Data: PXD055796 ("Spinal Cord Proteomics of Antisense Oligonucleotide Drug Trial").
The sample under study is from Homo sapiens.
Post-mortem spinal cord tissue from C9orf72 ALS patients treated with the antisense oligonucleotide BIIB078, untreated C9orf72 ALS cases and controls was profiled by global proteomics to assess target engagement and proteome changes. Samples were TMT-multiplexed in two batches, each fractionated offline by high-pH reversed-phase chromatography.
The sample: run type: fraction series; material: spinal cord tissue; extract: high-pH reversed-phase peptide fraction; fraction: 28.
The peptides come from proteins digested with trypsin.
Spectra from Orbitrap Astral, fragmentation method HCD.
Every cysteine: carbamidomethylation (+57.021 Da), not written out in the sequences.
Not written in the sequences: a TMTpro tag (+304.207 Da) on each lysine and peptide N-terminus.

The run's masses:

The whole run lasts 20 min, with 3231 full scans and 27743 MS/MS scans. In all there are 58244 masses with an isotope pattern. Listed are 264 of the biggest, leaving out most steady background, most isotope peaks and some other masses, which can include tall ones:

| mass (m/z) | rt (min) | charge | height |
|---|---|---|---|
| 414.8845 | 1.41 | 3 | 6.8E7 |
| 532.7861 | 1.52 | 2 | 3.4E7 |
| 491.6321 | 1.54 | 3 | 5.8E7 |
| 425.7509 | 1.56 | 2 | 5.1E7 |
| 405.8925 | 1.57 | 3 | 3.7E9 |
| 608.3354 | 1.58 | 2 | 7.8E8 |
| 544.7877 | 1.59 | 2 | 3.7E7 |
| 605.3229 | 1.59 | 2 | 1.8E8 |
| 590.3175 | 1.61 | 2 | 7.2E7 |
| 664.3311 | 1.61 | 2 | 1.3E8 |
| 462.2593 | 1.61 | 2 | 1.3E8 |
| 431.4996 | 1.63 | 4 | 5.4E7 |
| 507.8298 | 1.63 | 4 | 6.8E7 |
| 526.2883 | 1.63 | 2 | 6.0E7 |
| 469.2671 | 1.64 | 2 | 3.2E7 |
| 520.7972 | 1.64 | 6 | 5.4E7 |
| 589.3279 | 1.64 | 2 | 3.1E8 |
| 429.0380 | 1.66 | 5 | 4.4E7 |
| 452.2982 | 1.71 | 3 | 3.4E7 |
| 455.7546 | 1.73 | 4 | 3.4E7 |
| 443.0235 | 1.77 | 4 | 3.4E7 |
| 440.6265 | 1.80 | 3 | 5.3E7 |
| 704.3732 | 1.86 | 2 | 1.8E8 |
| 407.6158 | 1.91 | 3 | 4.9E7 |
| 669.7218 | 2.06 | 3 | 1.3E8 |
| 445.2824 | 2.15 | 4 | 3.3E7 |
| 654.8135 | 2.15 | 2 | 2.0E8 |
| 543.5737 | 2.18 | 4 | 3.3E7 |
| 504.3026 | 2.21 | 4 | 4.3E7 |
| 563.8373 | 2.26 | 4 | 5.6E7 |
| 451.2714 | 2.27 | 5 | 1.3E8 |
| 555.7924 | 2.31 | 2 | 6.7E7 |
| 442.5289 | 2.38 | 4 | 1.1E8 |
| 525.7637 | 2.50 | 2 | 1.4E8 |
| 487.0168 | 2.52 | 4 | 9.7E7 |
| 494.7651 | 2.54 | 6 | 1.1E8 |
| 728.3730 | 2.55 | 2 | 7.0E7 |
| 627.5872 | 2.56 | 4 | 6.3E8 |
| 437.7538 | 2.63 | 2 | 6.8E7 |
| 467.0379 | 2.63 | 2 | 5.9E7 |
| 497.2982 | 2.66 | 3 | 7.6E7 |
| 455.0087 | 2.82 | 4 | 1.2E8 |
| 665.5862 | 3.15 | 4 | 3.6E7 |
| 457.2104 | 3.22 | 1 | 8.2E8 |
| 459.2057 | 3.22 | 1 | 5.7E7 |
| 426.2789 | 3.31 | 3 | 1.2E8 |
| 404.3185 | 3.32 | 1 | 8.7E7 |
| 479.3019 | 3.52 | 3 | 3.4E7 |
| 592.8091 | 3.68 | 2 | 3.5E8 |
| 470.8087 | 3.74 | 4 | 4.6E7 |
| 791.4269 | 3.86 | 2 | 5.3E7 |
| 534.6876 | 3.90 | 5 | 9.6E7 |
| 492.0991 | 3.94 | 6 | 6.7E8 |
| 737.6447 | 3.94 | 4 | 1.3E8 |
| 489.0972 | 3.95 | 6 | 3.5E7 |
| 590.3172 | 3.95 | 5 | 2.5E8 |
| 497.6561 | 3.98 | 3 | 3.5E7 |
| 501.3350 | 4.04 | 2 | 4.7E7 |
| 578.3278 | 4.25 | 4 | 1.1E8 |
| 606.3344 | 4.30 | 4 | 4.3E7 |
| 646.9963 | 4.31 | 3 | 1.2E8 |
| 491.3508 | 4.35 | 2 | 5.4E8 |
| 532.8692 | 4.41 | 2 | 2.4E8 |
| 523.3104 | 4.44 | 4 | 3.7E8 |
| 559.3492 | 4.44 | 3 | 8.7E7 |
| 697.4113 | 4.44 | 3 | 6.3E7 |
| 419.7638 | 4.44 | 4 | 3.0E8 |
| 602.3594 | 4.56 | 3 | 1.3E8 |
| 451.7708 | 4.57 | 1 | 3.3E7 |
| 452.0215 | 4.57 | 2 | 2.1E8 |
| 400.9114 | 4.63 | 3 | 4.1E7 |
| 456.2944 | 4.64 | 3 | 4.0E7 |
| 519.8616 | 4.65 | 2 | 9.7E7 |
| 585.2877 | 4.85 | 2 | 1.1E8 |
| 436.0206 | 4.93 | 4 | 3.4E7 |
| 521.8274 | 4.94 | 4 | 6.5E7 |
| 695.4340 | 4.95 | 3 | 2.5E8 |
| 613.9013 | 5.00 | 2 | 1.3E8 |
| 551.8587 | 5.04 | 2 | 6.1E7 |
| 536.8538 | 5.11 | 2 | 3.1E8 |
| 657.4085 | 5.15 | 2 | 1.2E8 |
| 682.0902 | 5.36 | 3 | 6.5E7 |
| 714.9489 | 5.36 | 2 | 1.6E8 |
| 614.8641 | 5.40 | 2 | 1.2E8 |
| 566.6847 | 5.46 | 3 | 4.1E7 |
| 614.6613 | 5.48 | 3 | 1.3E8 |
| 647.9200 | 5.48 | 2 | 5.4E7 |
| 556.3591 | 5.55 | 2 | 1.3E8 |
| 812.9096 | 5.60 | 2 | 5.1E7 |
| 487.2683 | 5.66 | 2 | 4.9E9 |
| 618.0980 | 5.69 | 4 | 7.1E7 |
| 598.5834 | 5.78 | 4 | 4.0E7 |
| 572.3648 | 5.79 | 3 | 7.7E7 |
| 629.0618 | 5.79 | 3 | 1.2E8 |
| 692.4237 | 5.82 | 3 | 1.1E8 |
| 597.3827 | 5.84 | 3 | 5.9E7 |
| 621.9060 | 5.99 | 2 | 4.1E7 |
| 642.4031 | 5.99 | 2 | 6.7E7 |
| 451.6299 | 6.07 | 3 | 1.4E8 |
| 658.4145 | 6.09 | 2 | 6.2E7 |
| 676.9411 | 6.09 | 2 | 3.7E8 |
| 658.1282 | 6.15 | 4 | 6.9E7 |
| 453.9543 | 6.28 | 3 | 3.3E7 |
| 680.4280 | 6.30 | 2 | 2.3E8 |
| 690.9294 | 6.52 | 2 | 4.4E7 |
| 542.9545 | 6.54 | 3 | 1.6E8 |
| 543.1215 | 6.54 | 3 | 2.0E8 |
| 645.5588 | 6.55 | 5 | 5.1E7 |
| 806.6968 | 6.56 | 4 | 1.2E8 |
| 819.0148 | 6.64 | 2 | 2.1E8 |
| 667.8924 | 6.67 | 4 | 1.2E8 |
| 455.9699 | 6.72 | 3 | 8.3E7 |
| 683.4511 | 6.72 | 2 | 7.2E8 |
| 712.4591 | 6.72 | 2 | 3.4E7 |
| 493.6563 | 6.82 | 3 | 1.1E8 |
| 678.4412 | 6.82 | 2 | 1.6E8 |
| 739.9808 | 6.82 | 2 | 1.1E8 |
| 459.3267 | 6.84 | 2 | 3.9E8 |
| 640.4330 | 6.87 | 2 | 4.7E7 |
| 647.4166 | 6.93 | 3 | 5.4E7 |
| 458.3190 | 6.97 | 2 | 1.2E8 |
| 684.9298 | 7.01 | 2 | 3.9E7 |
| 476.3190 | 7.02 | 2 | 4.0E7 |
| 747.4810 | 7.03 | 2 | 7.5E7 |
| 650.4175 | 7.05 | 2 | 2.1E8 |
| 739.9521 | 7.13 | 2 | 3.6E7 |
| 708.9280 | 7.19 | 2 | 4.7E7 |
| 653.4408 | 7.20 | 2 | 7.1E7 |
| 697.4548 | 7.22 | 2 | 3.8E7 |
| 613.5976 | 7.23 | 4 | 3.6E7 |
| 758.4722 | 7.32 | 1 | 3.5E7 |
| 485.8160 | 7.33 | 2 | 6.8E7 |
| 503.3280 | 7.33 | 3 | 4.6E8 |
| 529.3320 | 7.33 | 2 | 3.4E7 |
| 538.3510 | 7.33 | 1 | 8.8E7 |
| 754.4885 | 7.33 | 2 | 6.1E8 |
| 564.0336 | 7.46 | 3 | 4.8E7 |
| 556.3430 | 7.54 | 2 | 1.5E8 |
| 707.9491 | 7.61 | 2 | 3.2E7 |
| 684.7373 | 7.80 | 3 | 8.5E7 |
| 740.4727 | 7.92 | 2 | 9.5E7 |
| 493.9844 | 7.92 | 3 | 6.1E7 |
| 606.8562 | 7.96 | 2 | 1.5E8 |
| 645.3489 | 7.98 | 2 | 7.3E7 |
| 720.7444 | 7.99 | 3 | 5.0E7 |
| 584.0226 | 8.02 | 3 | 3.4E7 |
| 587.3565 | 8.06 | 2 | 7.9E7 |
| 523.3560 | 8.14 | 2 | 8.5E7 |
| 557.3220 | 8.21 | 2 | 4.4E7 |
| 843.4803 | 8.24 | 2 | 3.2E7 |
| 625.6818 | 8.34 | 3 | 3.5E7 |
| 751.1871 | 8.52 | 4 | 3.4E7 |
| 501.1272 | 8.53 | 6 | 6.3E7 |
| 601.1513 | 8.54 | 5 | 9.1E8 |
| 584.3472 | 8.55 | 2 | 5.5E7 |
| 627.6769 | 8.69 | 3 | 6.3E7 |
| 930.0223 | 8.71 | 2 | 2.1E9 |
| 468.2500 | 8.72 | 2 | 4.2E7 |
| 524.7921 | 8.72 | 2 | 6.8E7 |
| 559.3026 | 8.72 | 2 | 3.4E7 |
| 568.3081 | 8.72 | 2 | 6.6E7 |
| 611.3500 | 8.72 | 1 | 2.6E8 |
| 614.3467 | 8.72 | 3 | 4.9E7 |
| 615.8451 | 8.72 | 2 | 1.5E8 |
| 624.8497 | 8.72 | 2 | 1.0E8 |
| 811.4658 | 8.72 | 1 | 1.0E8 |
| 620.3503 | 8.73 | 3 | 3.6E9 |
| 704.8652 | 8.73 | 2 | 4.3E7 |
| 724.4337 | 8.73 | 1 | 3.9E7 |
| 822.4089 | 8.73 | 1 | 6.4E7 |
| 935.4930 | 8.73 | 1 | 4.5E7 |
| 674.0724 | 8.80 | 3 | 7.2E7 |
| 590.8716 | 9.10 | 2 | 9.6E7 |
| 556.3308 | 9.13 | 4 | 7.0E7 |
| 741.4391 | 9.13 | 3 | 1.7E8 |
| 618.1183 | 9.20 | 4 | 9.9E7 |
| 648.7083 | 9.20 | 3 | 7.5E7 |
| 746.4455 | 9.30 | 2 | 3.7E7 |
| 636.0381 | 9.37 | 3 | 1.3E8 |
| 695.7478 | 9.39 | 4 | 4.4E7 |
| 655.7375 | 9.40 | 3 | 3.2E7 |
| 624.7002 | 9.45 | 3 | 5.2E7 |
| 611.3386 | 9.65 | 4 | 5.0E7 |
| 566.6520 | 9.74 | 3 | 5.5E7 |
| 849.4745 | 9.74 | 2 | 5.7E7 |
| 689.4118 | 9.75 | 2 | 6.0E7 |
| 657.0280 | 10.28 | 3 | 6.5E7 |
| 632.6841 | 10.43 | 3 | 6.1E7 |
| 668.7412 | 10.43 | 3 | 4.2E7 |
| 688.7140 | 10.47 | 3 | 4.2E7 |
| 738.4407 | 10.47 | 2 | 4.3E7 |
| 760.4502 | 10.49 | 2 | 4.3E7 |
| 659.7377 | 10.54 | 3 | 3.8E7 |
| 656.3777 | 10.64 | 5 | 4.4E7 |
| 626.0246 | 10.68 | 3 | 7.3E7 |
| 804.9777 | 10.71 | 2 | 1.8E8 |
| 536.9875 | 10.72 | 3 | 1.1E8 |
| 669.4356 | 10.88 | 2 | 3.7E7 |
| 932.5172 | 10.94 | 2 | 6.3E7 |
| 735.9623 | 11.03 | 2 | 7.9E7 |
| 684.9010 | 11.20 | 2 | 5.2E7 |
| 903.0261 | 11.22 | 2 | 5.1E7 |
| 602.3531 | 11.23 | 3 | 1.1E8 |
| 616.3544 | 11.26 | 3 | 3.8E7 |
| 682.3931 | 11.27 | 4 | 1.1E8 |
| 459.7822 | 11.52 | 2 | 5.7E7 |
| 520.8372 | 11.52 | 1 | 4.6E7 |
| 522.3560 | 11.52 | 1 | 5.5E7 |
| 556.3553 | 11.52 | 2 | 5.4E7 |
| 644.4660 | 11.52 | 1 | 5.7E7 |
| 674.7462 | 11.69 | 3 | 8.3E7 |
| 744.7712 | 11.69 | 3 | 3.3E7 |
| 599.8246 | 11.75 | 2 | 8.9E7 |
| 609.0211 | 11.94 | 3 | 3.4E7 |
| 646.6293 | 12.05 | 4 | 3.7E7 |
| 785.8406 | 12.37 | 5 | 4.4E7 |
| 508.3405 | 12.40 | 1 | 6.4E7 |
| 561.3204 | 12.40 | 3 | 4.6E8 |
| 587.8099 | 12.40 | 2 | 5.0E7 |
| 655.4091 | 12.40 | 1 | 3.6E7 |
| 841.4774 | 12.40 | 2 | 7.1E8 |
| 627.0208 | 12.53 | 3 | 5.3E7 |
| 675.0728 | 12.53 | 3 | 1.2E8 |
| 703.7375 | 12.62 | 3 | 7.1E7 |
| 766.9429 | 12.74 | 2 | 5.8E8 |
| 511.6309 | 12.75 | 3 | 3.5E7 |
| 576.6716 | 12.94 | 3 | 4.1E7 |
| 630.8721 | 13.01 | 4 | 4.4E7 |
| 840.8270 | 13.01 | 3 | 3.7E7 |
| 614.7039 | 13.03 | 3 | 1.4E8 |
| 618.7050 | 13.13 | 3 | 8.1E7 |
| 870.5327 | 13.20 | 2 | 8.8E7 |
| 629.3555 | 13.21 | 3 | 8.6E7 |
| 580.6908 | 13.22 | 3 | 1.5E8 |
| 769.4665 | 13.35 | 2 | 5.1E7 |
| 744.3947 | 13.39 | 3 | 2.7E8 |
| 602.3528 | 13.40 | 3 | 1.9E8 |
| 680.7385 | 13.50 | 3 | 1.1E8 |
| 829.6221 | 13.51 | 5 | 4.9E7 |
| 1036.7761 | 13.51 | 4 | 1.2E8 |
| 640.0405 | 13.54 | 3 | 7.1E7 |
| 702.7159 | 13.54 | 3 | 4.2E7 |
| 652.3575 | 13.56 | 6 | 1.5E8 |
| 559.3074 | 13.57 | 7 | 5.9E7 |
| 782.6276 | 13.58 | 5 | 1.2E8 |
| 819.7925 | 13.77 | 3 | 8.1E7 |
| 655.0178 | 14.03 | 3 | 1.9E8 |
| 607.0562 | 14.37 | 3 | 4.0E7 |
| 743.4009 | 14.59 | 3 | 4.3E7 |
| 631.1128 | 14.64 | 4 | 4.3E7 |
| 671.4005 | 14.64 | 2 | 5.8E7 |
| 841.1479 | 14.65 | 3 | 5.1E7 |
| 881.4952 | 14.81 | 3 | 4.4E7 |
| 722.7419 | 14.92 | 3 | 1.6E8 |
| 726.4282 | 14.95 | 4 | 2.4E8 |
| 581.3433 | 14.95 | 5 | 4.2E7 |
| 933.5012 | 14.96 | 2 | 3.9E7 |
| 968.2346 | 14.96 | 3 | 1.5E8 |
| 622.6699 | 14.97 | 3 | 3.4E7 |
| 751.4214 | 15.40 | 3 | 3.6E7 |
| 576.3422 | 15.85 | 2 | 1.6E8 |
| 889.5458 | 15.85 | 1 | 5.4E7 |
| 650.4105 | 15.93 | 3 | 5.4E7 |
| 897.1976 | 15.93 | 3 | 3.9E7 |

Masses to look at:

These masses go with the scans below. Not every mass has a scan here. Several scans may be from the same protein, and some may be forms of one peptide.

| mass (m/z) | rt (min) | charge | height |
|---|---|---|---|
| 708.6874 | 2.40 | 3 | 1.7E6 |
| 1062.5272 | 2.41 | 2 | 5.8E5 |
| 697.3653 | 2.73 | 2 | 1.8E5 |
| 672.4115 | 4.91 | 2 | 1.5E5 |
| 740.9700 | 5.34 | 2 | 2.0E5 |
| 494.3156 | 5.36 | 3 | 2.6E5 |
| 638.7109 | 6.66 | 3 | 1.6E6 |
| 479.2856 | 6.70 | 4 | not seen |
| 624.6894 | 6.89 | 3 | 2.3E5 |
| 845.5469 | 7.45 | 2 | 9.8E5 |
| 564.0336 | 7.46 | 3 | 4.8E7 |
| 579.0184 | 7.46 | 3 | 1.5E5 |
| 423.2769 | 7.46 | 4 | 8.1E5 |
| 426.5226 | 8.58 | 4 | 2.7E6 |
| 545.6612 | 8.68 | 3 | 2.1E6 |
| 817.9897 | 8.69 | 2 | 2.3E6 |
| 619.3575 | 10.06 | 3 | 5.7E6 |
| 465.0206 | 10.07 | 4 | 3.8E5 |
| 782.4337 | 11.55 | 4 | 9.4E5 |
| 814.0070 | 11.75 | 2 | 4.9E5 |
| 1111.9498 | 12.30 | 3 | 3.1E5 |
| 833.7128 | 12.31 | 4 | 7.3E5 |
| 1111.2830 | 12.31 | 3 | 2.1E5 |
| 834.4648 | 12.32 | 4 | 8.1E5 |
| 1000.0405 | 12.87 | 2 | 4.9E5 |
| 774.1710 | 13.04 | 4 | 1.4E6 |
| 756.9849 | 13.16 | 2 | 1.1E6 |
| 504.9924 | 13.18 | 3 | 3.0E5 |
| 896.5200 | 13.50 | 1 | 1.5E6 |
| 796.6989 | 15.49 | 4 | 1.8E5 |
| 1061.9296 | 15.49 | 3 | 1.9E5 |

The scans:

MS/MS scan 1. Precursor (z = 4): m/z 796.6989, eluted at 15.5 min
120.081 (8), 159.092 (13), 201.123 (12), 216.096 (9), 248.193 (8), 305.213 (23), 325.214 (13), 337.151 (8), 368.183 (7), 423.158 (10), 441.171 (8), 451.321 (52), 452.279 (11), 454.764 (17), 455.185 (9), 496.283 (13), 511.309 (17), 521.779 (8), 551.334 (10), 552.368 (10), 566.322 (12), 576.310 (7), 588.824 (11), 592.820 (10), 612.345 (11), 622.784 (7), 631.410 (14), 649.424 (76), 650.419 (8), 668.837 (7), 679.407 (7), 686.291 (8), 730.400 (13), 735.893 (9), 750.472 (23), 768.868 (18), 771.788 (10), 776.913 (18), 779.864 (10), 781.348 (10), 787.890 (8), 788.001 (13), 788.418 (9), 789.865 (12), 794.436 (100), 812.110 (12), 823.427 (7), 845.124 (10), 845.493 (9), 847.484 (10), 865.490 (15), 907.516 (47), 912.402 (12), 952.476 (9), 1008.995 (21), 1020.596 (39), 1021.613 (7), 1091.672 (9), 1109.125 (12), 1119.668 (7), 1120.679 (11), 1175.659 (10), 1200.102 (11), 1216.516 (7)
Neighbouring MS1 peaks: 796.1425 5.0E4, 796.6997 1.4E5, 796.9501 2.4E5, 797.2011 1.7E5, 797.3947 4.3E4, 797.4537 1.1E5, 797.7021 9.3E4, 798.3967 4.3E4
Candidates:
1) FGGIDILVNNASAISLTNTLDTPTK 0.99
Source protein: Hydroxysteroid dehydrogenase-like protein 2 (HSDL2, Q6YN16)
Identified fragments: y1 = 451.321; y2 = 552.368; y3 = 649.424; y3(2+) = 325.214; y4 = 750.472; y5 = 865.490; b1 = 452.279; b3 = 566.322; b4 = 679.407; b5 = 794.436; b6 = 907.516; b7 = 1020.596; b8 = 1119.668; y3-H2O = 631.410; y5-H2O = 847.484; y8-H2O = 1175.659; y8-NH3(2+) = 588.824; a8 = 1091.672; int IS = 201.123; int TN = 216.096; F immonium = 120.081; whole tag = 305.213

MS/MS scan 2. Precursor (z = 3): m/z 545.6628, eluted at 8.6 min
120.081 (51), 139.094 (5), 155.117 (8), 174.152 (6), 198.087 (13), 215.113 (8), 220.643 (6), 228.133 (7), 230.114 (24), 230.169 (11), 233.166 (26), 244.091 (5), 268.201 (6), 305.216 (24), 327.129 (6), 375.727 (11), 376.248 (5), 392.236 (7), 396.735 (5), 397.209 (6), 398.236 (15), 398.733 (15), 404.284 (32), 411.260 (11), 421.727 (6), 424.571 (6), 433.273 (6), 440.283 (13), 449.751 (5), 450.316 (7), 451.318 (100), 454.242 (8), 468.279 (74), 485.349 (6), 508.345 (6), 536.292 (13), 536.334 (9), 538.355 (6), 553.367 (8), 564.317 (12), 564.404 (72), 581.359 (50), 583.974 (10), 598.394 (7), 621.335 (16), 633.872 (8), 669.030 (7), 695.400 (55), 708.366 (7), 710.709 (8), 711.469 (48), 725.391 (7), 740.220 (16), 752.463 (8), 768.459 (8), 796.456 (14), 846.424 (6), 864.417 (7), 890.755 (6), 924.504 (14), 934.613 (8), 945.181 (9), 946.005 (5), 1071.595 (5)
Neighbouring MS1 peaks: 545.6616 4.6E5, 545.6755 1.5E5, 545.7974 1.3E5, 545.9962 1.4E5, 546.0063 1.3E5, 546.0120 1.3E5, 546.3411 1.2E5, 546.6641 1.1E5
Candidates:
1) YLNTQFIK 0.99
Source protein: Cullin-2 (CUL2, Q13617)
Identified fragments: y1 = 451.318; y2 = 564.404; y3 = 711.469; b1 = 468.279; b2 = 581.359; b3 = 695.400; b4 = 796.456; b5 = 924.504; b6 = 1071.595; a1 = 440.283; a2 = 553.367; a4 = 768.459; int LN = 228.133; int TQ = 230.114; F immonium = 120.081; whole tag = 305.216

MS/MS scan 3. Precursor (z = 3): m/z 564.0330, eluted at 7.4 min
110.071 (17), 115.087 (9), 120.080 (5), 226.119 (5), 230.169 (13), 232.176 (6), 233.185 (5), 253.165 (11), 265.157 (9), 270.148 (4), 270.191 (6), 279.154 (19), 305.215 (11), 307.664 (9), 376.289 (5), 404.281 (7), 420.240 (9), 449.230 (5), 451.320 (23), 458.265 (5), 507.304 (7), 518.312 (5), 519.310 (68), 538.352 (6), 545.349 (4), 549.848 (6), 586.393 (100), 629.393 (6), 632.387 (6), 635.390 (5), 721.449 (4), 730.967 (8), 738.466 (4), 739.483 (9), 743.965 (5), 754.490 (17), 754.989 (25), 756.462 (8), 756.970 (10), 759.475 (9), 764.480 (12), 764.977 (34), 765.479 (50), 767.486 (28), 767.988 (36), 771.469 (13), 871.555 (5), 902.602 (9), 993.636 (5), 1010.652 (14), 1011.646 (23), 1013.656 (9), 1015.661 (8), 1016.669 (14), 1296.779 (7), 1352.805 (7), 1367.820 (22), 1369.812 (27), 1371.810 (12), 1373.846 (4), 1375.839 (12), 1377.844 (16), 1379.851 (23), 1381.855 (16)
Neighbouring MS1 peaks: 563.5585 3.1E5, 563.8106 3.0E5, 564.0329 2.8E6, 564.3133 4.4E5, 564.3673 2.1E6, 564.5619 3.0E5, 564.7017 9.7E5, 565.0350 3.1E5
Candidates:
1) VDIRPQLLK 0.99
Source protein: Heterochromatin protein 1-binding protein 3 (HP1BP3, Q5SSJ5)
Identified fragments: y1 = 451.320; y5 = 902.602; y7(2+) = 586.393; b1 = 404.281; b2 = 519.310; b3 = 632.387; b6(2+) = 507.304; y8-NH3(2+) = 635.390; b4-NH3 = 771.469; a1 = 376.289; whole tag = 305.215

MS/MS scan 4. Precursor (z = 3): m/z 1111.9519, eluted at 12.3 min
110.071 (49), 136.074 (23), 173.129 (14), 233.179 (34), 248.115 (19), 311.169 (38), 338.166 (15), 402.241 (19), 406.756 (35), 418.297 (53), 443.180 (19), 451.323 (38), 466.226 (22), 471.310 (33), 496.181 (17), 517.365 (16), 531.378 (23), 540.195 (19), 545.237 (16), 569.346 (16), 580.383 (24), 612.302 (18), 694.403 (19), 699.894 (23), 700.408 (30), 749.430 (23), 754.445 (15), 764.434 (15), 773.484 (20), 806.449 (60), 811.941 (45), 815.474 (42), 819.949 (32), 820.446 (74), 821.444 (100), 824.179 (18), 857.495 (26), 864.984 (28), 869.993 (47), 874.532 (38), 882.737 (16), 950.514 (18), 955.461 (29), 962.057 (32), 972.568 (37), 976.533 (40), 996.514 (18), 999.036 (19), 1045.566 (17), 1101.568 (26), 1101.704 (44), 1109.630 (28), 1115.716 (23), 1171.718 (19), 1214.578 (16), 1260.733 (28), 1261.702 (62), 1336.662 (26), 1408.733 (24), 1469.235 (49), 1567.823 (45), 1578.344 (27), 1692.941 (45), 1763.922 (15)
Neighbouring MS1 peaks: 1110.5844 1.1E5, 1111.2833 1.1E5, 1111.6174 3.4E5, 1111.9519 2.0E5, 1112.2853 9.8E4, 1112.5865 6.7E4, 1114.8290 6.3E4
Candidates:
1) LVQQTILCHQNPVTGLLPASYDQK isolated at M+2 0.80
Source protein: Phosphorylase b kinase regulatory subunit alpha, skeletal muscle isoform (PHKA1, P46020), if the peptide is right
Identified fragments: y1 = 451.323; y3 = 694.403; y13 = 1692.941; b1 = 418.297; b2 = 517.365; b4 = 773.484; b5 = 874.532; b8 = 1260.733; b11(2+) = 820.446; b5-NH3 = 857.495; b11-NH3(2+) = 811.941; b16-NH3(2+) = 1045.566; int NPV = 311.169; int CHQN = 540.195; H immonium = 110.071; Y immonium = 136.074

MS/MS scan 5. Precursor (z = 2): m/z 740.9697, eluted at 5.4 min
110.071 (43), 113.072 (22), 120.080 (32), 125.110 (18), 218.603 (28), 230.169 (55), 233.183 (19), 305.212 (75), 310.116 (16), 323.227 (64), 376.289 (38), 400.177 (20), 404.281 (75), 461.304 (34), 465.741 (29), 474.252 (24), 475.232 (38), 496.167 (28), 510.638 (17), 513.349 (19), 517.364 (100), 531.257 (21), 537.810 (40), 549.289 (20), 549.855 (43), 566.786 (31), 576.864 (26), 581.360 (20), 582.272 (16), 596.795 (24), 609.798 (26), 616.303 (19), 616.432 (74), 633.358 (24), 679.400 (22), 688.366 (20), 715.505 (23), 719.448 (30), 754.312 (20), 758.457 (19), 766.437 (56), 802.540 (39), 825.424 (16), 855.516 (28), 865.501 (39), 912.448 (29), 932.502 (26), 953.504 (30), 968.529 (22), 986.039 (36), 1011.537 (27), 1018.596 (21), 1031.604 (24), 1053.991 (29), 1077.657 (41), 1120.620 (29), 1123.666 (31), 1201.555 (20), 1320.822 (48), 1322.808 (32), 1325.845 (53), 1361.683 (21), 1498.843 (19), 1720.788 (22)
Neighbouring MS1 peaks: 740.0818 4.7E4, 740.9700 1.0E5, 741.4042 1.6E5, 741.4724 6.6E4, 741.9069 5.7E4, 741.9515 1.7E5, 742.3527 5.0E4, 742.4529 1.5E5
Candidates:
1) VLVVSNNK 0.98
Source protein: Leucine-rich repeat and calponin homology domain-containing protein 2 (LRCH2, Q5VUJ6)
Identified fragments: y3 = 679.400; y4 = 766.437; y5 = 865.501; y7 = 1077.657; b1 = 404.281; b2 = 517.364; b3 = 616.432; b4 = 715.505; b5 = 802.540; a1 = 376.289; whole tag = 305.212

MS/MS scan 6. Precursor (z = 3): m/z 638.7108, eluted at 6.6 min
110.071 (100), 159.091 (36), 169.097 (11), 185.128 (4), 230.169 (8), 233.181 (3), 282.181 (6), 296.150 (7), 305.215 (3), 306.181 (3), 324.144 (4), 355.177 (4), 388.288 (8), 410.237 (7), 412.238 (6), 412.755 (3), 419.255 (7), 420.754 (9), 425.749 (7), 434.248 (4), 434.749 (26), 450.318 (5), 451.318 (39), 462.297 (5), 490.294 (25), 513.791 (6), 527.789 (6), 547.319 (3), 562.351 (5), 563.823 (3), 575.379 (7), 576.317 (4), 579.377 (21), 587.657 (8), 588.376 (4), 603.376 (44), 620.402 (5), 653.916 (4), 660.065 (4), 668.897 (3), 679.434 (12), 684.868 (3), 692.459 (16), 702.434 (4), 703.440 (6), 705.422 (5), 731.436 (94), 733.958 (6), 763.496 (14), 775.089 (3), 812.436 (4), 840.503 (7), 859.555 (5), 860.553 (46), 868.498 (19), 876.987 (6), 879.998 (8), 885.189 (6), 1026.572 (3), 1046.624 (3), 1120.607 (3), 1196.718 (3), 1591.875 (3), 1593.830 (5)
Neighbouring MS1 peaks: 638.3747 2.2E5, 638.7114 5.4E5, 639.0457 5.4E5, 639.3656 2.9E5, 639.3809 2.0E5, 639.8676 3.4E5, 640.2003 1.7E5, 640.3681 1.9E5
Candidates:
1) NALQHWPALQK 0.99
Source protein: Bifunctional peptidase and (3S)-lysyl hydroxylase JMJD7 (JMJD7, P0C870) (or a close relative)
Identified fragments: y1 = 451.318; y2 = 579.377; y3 = 692.459; y4 = 763.496; y5 = 860.553; y6 = 1046.624; b1 = 419.255; b2 = 490.294; b3 = 603.376; b4 = 731.436; b5 = 868.498; b5(2+) = 434.749; b6(2+) = 527.789; b7(2+) = 576.317; y2-NH3 = 562.351; b5-H2O(2+) = 425.749; a2 = 462.297; a3 = 575.379; a4 = 703.440; a5 = 840.503; int PA = 169.097; int AL = 185.128; int PAL = 282.181; int HW-CO = 296.150; int HW = 324.144; int WPA = 355.177; int PALQ = 410.237; H immonium = 110.071; W immonium = 159.091; whole tag = 305.215

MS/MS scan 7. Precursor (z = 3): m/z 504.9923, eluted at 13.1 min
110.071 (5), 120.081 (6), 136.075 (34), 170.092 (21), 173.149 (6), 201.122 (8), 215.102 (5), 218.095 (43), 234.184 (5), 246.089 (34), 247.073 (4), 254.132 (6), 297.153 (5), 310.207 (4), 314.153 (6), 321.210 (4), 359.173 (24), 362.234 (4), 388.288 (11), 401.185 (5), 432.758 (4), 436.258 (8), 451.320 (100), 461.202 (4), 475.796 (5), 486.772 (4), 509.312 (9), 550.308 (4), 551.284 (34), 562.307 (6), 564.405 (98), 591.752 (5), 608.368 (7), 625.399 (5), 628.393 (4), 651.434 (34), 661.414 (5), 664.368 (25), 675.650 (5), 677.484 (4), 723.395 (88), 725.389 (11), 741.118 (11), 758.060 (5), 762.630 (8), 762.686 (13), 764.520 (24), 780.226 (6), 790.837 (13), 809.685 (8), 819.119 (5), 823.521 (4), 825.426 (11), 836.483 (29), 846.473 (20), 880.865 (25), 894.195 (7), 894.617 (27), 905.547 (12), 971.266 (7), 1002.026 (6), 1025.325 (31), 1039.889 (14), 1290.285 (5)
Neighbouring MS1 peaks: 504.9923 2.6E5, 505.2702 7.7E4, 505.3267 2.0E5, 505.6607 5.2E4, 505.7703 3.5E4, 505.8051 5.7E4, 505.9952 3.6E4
Candidates:
1) GFVDLIIK 0.99
Source protein: NADH-cytochrome b5 reductase 2 (CYB5R2, Q6BCY4)
Identified fragments: y1 = 451.320; y2 = 564.405; y3 = 677.484; b1 = 362.234; b2 = 509.312; b3 = 608.368; b4 = 723.395; b5 = 836.483; F immonium = 120.081

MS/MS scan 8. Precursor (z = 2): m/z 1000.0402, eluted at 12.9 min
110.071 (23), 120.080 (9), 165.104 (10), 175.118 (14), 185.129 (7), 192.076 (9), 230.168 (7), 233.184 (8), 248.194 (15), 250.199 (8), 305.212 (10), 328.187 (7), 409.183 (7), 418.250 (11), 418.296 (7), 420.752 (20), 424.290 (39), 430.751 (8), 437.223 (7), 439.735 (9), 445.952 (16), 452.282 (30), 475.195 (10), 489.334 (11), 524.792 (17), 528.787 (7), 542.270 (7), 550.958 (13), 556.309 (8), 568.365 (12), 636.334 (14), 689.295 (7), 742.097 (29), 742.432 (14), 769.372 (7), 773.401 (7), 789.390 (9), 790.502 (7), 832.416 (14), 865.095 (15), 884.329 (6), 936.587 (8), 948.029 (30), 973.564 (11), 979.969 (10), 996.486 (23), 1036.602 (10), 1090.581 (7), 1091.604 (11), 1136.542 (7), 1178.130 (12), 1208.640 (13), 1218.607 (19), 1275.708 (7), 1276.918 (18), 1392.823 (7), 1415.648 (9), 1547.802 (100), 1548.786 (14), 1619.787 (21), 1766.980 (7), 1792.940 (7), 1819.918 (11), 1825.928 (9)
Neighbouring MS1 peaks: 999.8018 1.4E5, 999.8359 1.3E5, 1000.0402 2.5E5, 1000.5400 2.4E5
Candidates:
1) FPQNSIGAVGSAMFLR 0.90
Source protein: Neurofibromin (NF1, P21359)
Identified fragments: y1 = 175.118; y12 = 1208.640; y15 = 1547.802; b1 = 452.282; b10 = 1275.708; y3-NH3 = 418.250; a1 = 424.290; F immonium = 120.080; whole tag = 305.212

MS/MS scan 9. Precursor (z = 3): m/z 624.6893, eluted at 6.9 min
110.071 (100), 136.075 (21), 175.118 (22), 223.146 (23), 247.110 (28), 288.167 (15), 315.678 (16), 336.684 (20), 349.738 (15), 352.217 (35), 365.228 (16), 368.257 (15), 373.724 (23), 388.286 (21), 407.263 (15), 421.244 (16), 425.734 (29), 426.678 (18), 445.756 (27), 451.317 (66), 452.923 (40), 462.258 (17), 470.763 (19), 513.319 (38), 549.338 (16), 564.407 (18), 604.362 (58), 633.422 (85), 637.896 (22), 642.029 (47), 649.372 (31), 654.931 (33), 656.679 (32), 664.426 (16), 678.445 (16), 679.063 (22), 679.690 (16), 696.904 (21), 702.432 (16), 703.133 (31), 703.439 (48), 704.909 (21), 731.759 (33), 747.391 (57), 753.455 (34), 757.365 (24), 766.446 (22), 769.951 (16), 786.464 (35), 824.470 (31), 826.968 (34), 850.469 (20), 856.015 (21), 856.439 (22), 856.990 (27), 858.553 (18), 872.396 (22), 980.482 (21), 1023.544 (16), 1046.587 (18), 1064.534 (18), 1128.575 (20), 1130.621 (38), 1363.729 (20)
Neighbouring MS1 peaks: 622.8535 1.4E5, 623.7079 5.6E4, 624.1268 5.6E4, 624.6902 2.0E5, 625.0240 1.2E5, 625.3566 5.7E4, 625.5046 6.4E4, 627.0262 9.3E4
Candidates:
1) ALDVM[+15.9949]VSTFHK 0.99
Source protein: Protein S100-A4 (S100A4, P26447)
Identified fragments: y1 = 451.317; y5(2+) = 462.258; b3 = 604.362; b4 = 703.439; b5 = 850.469; b5-CH4SO = 786.464; H immonium = 110.071

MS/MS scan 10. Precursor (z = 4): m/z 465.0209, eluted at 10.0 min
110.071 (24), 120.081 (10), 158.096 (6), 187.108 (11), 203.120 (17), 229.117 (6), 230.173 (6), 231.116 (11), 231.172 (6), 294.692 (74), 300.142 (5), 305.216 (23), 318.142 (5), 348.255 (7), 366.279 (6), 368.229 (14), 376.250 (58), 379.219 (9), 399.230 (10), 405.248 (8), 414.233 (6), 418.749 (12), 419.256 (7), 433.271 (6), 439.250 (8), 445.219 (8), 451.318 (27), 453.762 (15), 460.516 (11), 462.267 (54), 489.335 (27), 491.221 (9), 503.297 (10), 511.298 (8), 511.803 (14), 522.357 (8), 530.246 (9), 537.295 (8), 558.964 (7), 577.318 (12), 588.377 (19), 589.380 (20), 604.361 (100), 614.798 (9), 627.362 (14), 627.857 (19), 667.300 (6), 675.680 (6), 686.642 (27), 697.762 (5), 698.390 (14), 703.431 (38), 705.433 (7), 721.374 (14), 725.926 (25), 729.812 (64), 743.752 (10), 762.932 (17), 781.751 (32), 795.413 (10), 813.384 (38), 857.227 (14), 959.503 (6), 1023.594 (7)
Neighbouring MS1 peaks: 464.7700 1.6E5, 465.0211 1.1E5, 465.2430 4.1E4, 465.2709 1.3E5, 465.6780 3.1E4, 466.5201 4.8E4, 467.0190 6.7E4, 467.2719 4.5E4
Candidates:
1) ALDVMVSTFHK isolated at M+1 0.99
Source protein: Protein S100-A4 (S100A4, P26447)
Identified fragments: y1 = 451.318; y2 = 588.377; y2(2+) = 294.692; y3(2+) = 368.229; y4(2+) = 418.749; y5(2+) = 462.267; y6(2+) = 511.803; y7(2+) = 577.318; b1 = 376.250; b2 = 489.335; b3 = 604.361; b4 = 703.431; a1 = 348.255; precursor-NH3(4+) = 460.516; int VS = 187.108; int VM-CO = 203.120; int LD = 229.117; int VM = 231.116; H immonium = 110.071; F immonium = 120.081; whole tag = 305.216; y2 isotope = 589.380

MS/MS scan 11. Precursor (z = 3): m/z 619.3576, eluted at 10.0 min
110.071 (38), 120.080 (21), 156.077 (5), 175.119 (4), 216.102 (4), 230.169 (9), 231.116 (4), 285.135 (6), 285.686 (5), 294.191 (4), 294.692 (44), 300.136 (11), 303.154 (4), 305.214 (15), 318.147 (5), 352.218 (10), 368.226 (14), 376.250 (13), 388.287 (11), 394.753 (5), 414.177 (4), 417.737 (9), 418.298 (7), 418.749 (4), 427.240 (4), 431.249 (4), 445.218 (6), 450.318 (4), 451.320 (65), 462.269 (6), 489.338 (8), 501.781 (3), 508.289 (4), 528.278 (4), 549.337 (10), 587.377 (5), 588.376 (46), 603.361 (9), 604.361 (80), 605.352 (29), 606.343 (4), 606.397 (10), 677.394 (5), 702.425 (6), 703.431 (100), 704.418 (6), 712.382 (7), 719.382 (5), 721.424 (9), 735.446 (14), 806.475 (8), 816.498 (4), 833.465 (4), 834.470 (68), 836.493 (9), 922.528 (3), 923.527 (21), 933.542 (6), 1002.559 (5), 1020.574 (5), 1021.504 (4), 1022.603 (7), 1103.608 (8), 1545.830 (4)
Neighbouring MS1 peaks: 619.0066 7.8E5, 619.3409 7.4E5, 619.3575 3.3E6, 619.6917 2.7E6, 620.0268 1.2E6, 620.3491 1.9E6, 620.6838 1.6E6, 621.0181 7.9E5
Compared with scan 9, this peptide measures about 16.00 Da lighter. Recurring here: scan 9's b3, b4, y1 and y5(2+). Moved by the same mass: scan 9's b5 to 834.470.
Candidates:
1) ALDVMVSTFHK 0.99
Source protein: Protein S100-A4 (S100A4, P26447)
Identified fragments: y1 = 451.320; y2 = 588.376; y2(2+) = 294.692; y3 = 735.446; y3(2+) = 368.226; y4 = 836.493; y4(2+) = 418.749; y5 = 923.527; y5(2+) = 462.269; y6 = 1022.603; b1 = 376.250; b2 = 489.338; b3 = 604.361; b4 = 703.431; b5 = 834.470; b6 = 933.542; b7 = 1020.574; b7-H2O = 1002.559; b8-H2O = 1103.608; a5 = 806.475; int VM = 231.116; int FH = 285.135; int MVS-H2O = 300.136; int MVS = 318.147; H immonium = 110.071; F immonium = 120.080; whole tag = 305.214
Looks chimeric with: LMATLSNTNPSFVR/3 at m/z 619.01, with y1 = 175.119; y4 = 508.289; b2 = 549.337; y6 = 719.382; b4 = 721.424; y9 = 1021.504

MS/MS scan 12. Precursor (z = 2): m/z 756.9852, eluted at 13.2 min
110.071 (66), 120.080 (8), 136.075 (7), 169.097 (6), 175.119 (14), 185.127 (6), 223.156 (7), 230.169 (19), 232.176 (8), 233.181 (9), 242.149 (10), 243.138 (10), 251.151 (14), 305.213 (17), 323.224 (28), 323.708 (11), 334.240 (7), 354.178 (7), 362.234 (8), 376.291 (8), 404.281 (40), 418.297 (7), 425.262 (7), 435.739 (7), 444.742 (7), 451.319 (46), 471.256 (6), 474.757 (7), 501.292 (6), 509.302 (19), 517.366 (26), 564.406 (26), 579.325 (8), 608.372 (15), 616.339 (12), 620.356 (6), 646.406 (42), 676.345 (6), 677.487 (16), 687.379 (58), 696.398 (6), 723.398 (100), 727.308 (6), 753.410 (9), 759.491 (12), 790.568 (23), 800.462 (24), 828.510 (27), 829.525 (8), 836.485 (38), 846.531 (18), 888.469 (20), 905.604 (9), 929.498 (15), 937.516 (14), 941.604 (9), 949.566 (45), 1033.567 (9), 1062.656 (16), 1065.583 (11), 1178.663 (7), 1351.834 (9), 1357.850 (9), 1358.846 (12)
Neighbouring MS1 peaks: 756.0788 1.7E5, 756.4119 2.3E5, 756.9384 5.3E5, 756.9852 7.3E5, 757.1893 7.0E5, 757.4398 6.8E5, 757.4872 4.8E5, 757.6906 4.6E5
The same neutral mass as scan 7, in a different charge state and at about the same time. The peaks in common include that scan's b1, b2, b3, b4, b5, y1, y2 and y3.
Candidates:
1) GFVDLIIK 0.99
Source protein: NADH-cytochrome b5 reductase 2 (CYB5R2, Q6BCY4)
Identified fragments: y1 = 451.319; y2 = 564.406; y3 = 677.487; y4 = 790.568; y5 = 905.604; b1 = 362.234; b2 = 509.302; b3 = 608.372; b4 = 723.398; b5 = 836.485; b6 = 949.566; b7 = 1062.656; a1 = 334.240; F immonium = 120.080; whole tag = 305.213

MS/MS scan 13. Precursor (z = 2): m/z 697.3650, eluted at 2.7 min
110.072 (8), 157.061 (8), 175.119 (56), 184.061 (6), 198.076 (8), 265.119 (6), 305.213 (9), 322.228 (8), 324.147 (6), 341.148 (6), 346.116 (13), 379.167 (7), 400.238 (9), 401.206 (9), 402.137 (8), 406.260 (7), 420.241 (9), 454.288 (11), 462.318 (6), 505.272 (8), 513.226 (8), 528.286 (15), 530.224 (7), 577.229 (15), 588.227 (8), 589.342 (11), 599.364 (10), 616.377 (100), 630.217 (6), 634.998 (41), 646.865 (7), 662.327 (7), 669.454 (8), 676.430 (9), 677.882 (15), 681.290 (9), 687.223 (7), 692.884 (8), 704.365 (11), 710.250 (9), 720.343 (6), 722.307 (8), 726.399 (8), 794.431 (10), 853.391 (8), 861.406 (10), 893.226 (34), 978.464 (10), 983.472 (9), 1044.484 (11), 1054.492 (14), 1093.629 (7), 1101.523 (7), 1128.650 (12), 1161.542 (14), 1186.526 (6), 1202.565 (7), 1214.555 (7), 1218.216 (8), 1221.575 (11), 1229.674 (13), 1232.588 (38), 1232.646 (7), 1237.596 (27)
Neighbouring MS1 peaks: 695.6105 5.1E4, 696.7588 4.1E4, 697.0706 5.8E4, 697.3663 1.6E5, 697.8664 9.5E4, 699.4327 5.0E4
Candidates:
1) DNEDSILQR 0.95
Source protein: Rap guanine nucleotide exchange factor 6 (RAPGEF6, Q8TEU7)
Identified fragments: y1 = 175.119; y5 = 616.377; b1 = 420.241; b6 = 978.464; b8-NH3 = 1202.565; whole tag = 305.213

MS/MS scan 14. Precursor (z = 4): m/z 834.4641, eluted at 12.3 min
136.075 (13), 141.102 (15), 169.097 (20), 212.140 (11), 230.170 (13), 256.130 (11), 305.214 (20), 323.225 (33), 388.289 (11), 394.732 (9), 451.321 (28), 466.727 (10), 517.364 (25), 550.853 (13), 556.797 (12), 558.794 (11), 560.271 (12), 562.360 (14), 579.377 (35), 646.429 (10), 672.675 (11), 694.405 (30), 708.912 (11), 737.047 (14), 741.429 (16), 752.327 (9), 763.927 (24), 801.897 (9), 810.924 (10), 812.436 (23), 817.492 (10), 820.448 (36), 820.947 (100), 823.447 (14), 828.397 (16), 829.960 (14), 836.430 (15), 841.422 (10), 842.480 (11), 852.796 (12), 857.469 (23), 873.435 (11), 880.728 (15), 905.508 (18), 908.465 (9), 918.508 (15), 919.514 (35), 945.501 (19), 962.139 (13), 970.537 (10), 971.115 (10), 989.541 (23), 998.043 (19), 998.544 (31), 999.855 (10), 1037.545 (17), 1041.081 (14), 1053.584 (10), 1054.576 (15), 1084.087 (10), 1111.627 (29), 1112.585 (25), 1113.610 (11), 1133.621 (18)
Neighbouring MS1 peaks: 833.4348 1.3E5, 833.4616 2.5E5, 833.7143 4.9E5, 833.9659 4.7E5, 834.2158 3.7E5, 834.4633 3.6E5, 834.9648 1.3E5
Candidates:
1) LVQQTILCHQNPVTGLLPASYDQK isolated at M+3 0.85
Source protein: Phosphorylase b kinase regulatory subunit alpha, skeletal muscle isoform (PHKA1, P46020)
Identified fragments: y1 = 451.321; y2 = 579.377; y3 = 694.405; y4 = 857.469; y7 = 1112.585; y7(2+) = 556.797; b2 = 517.364; b11(2+) = 820.448; b13(2+) = 918.508; int PAS = 256.130; Y immonium = 136.075; whole tag = 305.214; b11(2+) isotope = 820.947

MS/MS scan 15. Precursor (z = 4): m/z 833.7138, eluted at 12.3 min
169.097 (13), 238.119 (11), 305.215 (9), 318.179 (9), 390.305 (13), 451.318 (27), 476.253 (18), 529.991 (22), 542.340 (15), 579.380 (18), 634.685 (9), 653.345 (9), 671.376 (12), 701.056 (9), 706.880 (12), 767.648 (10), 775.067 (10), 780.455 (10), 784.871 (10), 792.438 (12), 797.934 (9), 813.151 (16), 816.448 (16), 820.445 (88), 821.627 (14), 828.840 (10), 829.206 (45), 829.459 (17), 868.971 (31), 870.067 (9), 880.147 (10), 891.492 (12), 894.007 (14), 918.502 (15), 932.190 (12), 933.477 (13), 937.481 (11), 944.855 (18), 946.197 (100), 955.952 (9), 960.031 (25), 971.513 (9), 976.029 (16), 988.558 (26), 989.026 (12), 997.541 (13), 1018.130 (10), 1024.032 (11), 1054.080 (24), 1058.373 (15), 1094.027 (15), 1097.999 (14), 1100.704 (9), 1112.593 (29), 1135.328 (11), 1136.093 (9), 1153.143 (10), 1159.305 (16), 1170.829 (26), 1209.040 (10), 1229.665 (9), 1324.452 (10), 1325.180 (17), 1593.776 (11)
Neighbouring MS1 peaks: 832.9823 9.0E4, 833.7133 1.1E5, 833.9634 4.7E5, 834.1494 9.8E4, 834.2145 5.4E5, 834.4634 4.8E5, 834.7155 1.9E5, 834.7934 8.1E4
Candidates:
1) LVQQTILCHQNPVTGLLPASYDQK 0.90
Source protein: Phosphorylase b kinase regulatory subunit alpha, skeletal muscle isoform (PHKA1, P46020)
Identified fragments: y1 = 451.318; y2 = 579.380; y7 = 1112.593; y19(2+) = 1229.665; b7 = 1100.704; b11(2+) = 820.445; b12(2+) = 868.971; b13(2+) = 918.502; b15(2+) = 997.541; b16(2+) = 1054.080; b14-H2O(2+) = 960.031; b15-H2O(2+) = 988.558; b15-NH3(2+) = 989.026; a1 = 390.305; precursor-H2O(4+) = 829.206; precursor-NH3(4+) = 829.459; whole tag = 305.215

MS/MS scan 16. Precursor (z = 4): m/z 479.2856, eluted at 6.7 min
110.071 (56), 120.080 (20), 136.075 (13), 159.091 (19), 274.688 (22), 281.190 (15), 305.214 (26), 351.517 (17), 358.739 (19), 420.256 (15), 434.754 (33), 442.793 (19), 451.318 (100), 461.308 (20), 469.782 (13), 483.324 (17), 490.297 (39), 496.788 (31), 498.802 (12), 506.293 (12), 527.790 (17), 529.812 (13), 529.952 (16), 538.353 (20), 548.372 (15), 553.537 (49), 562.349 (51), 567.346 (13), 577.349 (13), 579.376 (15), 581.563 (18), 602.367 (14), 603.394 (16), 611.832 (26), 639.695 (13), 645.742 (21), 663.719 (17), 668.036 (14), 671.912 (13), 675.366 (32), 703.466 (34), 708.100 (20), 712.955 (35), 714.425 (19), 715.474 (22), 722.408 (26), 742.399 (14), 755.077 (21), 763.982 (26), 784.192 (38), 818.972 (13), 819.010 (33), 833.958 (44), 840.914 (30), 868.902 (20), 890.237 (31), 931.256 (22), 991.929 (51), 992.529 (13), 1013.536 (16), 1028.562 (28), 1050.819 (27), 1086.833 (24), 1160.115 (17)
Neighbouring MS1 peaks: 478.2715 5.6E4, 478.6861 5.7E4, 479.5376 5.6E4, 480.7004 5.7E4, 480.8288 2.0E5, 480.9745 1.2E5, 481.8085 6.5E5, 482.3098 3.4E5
Same neutral mass as scan 6, at another charge and at about the same time. Recurring here: scan 6's b2, b5(2+), b6(2+), y1 and y2.
Candidates:
1) NALQHWPALQK 0.99
Source protein: Bifunctional peptidase and (3S)-lysyl hydroxylase JMJD7 (JMJD7, P0C870) (or a close relative)
Identified fragments: y1 = 451.318; y2 = 579.376; b2 = 490.297; b5(2+) = 434.754; b6(2+) = 527.790; b8(2+) = 611.832; y2-NH3 = 562.349; H immonium = 110.071; W immonium = 159.091; whole tag = 305.214

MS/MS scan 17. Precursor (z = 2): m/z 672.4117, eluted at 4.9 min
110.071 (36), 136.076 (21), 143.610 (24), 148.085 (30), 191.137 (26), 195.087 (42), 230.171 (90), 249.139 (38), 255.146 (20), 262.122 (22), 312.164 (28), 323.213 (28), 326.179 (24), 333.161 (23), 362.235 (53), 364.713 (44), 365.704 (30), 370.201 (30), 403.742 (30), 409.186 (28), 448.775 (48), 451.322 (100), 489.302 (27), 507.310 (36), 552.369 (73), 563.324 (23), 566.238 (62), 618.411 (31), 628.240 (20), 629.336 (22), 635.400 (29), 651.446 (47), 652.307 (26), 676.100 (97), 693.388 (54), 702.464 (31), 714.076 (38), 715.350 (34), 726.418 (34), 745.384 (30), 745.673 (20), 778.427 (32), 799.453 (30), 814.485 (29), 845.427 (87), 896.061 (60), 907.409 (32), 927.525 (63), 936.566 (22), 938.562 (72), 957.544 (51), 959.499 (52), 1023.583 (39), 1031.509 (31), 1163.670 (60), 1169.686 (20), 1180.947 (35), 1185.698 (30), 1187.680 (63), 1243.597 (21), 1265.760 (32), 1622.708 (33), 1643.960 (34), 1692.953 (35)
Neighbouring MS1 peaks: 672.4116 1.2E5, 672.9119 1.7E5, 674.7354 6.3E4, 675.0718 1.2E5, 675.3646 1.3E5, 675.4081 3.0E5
Candidates: unknown

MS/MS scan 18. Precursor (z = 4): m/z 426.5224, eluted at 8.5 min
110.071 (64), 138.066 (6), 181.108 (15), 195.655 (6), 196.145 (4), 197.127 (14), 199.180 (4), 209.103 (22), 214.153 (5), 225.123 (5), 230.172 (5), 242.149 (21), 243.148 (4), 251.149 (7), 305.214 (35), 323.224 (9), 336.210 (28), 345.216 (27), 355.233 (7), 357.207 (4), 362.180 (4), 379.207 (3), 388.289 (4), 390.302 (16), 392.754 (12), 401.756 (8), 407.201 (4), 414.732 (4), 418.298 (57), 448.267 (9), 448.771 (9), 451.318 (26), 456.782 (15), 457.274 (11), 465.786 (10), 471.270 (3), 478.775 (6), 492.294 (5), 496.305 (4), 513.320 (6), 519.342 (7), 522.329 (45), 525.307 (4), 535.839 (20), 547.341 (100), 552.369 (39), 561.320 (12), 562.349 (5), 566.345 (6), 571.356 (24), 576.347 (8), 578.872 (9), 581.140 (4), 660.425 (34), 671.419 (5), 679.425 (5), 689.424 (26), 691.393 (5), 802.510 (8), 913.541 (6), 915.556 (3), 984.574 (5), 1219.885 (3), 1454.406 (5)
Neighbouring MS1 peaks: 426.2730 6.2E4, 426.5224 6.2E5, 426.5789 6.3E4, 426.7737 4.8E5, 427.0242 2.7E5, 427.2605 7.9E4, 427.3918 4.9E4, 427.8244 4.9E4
Candidates:
1) LEILQIHTK 0.99
Source protein: Transitional endoplasmic reticulum ATPase (VCP, P55072)
Identified fragments: y1 = 451.318; y2 = 552.369; y3 = 689.424; y3(2+) = 345.216; y4 = 802.510; y4(2+) = 401.756; y5(2+) = 465.786; y6(2+) = 522.329; y7(2+) = 578.872; b1 = 418.298; b2 = 547.341; b3 = 660.425; y3-H2O = 671.419; y3-H2O(2+) = 336.210; y4-H2O(2+) = 392.754; y5-NH3 = 913.541; y5-H2O(2+) = 456.782; y5-NH3(2+) = 457.274; y6-H2O(2+) = 513.320; a1 = 390.302; a2 = 519.342; int LQ-CO = 214.153; int LQ = 242.149; int IH = 251.149; int ILQ = 355.233; int QIH = 379.207; int LQIH = 492.294; H immonium = 110.071; whole tag = 305.214

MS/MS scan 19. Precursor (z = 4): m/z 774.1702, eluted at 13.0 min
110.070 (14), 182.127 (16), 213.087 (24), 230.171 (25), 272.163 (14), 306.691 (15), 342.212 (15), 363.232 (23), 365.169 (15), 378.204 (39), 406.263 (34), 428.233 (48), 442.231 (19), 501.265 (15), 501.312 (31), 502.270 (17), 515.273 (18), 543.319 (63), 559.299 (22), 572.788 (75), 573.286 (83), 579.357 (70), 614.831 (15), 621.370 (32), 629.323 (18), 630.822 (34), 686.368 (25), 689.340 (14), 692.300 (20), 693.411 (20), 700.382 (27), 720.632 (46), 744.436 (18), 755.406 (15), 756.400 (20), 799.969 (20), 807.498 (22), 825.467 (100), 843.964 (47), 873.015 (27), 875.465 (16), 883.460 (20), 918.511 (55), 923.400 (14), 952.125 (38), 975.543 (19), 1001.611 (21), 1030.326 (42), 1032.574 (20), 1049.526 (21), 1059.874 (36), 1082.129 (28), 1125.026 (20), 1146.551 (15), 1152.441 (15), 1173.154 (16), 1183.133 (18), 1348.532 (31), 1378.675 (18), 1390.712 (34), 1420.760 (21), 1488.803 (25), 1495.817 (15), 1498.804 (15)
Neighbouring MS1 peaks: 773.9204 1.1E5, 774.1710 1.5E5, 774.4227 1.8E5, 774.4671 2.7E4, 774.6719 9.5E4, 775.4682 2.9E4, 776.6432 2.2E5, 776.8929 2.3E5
Candidates:
1) THPDQFNLWYTLDRPPIGWK isolated at M+1 0.99
Source protein: NADH-cytochrome b5 reductase 2 (CYB5R2, Q6BCY4)
Identified fragments: y4 = 807.498; y6 = 1001.611; y6(2+) = 501.312; y7(2+) = 579.357; y9(2+) = 693.411; y11(2+) = 825.467; y12(2+) = 918.511; b1 = 406.263; b2 = 543.319; b2(2+) = 272.163; b4 = 755.406; b4(2+) = 378.204; b5 = 883.460; b5(2+) = 442.231; b7(2+) = 572.788; b8(2+) = 629.323; H immonium = 110.070; b7(2+) isotope = 573.286

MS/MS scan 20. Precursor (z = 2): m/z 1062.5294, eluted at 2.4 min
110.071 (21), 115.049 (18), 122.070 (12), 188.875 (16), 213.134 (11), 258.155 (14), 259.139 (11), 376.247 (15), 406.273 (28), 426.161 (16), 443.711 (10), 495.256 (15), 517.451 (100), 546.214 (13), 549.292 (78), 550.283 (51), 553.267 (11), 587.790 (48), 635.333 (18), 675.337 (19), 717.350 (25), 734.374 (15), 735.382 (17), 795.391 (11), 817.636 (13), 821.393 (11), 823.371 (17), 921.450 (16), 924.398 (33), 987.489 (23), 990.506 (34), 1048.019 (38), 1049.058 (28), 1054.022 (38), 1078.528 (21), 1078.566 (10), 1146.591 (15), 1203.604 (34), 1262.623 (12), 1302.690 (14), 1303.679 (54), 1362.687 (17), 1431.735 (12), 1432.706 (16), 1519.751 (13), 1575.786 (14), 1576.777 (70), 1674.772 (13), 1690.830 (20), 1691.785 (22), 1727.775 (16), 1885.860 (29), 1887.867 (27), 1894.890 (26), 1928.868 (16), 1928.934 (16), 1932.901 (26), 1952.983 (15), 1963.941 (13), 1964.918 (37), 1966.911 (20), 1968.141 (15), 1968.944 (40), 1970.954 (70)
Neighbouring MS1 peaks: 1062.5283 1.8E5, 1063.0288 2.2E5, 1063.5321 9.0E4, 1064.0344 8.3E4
Candidates:
1) EDGSEVGVGGAQVTGSNTR 0.99
Source protein: Cullin-3 (CUL3, Q13618)
Identified fragments: y7 = 734.374; y10 = 990.506; y12 = 1146.591; y13 = 1203.604; y14 = 1302.690; y15 = 1431.735; y17 = 1575.786; y18 = 1690.830; b2 = 549.292; b6 = 921.450; b11 = 1262.623; y2-H2O = 258.155; y2-NH3 = 259.139; y7-NH3 = 717.350; b4-H2O = 675.337; b18-NH3 = 1932.901; a1 = 406.273; precursor-NH3(2+) = 1054.022

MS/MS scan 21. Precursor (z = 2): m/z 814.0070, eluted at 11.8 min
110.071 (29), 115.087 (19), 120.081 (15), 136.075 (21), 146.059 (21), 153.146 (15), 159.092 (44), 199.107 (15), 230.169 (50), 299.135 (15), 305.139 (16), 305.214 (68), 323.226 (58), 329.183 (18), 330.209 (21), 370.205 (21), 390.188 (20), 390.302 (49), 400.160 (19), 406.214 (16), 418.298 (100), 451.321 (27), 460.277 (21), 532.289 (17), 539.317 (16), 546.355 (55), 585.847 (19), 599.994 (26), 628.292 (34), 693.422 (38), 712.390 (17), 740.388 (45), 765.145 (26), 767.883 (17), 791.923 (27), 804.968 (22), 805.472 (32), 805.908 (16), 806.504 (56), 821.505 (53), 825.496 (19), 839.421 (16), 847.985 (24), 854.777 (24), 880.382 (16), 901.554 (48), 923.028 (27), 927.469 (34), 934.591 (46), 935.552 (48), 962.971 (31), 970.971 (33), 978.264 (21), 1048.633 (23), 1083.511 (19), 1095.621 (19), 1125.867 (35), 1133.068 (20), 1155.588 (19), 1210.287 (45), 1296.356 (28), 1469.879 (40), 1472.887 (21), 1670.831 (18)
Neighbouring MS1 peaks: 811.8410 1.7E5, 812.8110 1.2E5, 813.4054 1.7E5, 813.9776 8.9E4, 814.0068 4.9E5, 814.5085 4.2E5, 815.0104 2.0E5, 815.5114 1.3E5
Candidates:
1) LQFLELQK 0.99
Source protein: RAD50-interacting protein 1 (RINT1, Q6NUQ1)
Identified fragments: y1 = 451.321; y4 = 821.505; y5 = 934.591; b1 = 418.298; b2 = 546.355; b3 = 693.422; b4 = 806.504; b5 = 935.552; b6 = 1048.633; a1 = 390.302; F immonium = 120.081; whole tag = 305.214

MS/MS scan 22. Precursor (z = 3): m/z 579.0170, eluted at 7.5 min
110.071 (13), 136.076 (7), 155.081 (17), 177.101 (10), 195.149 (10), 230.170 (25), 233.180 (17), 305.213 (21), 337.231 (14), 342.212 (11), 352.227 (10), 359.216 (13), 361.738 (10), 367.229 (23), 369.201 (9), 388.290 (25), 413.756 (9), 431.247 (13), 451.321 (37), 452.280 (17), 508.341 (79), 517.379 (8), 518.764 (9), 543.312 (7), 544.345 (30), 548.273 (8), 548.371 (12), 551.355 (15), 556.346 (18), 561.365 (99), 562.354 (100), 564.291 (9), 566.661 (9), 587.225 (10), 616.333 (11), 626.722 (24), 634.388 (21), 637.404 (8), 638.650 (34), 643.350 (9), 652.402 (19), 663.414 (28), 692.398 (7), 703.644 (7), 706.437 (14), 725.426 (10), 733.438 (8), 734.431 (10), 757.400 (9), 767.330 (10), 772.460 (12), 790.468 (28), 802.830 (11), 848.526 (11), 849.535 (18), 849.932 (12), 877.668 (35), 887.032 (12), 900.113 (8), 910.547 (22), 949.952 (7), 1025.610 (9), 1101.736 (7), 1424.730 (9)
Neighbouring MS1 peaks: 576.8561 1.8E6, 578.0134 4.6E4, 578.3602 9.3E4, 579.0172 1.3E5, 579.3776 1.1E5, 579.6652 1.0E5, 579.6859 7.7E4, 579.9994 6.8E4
Candidates:
1) FVTPVPGPQGK 0.99
Source protein: Zinc finger protein 609 (ZNF609, O15014)
Identified fragments: y1 = 451.321; y2 = 508.341; y4 = 733.438; y4(2+) = 367.229; y5 = 790.468; b1 = 452.280; b2 = 551.355; b3 = 652.402; b5 = 848.526; b3-H2O = 634.388; whole tag = 305.213

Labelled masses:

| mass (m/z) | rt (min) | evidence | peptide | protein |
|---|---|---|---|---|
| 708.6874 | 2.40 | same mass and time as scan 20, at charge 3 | EDGSEVGVGGAQVTGSNTR | CUL3 |
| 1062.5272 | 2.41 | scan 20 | EDGSEVGVGGAQVTGSNTR | CUL3 |
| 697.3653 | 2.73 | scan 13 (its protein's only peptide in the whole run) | DNEDSILQR | RAPGEF6 (rests on one peptide) |
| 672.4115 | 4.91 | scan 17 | unknown | - |
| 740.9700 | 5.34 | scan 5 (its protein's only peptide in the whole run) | VLVVSNNK | LRCH2 (rests on one peptide) |
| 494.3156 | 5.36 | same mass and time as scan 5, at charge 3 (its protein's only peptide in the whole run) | VLVVSNNK | LRCH2 (rests on one peptide) |
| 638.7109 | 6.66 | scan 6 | NALQHWPALQK | JMJD7 (or a close relative) |
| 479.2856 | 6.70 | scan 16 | NALQHWPALQK | JMJD7 (or a close relative) |
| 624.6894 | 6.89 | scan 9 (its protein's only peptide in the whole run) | ALDVM[+15.9949]VSTFHK | S100A4 (rests on one peptide) |
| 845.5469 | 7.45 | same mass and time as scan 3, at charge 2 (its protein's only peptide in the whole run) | VDIRPQLLK | HP1BP3 (rests on one peptide) |
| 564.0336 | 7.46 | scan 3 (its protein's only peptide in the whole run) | VDIRPQLLK | HP1BP3 (rests on one peptide) |
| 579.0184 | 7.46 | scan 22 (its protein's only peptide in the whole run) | FVTPVPGPQGK | ZNF609 (rests on one peptide) |
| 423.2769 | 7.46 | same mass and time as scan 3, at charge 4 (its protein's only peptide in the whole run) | VDIRPQLLK | HP1BP3 (rests on one peptide) |
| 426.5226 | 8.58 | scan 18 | LEILQIHTK | VCP |
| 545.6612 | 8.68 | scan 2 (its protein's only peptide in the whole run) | YLNTQFIK | CUL2 (rests on one peptide) |
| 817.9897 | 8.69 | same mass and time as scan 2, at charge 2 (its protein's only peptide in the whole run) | YLNTQFIK | CUL2 (rests on one peptide) |
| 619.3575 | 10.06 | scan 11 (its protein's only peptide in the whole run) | ALDVMVSTFHK | S100A4 (rests on one peptide) |
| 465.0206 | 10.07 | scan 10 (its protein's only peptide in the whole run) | ALDVMVSTFHK isolated at M+1 | S100A4 (rests on one peptide) |
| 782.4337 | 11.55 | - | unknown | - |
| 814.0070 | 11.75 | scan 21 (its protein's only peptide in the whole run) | LQFLELQK | RINT1 (rests on one peptide) |
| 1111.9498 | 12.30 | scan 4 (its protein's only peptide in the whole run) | LVQQTILCHQNPVTGLLPASYDQK isolated at M+2 (uncertain) | PHKA1, if the peptide is right (rests on one peptide) |
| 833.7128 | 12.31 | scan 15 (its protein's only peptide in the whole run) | LVQQTILCHQNPVTGLLPASYDQK | PHKA1 (rests on one peptide) |
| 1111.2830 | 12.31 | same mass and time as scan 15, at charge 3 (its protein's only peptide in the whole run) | LVQQTILCHQNPVTGLLPASYDQK | PHKA1 (rests on one peptide) |
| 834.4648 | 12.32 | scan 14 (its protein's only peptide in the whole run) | LVQQTILCHQNPVTGLLPASYDQK isolated at M+3 | PHKA1 (rests on one peptide) |
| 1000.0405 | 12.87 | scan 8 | FPQNSIGAVGSAMFLR | NF1 |
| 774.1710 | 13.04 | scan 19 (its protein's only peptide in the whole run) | THPDQFNLWYTLDRPPIGWK isolated at M+1 | CYB5R2 (rests on one peptide) |
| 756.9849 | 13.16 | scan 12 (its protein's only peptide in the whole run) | GFVDLIIK | CYB5R2 (rests on one peptide) |
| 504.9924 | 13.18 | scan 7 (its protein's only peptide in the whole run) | GFVDLIIK | CYB5R2 (rests on one peptide) |
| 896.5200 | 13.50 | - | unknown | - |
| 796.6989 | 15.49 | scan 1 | FGGIDILVNNASAISLTNTLDTPTK | HSDL2 |
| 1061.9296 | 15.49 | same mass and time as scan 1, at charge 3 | FGGIDILVNNASAISLTNTLDTPTK | HSDL2 |

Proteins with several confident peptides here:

- Scans 7, 12 and 19: 2 peptides of NADH-cytochrome b5 reductase 2 (CYB5R2, Q6BCY4). These scans cover residues 79-86 and 203-222 of its 276 residues.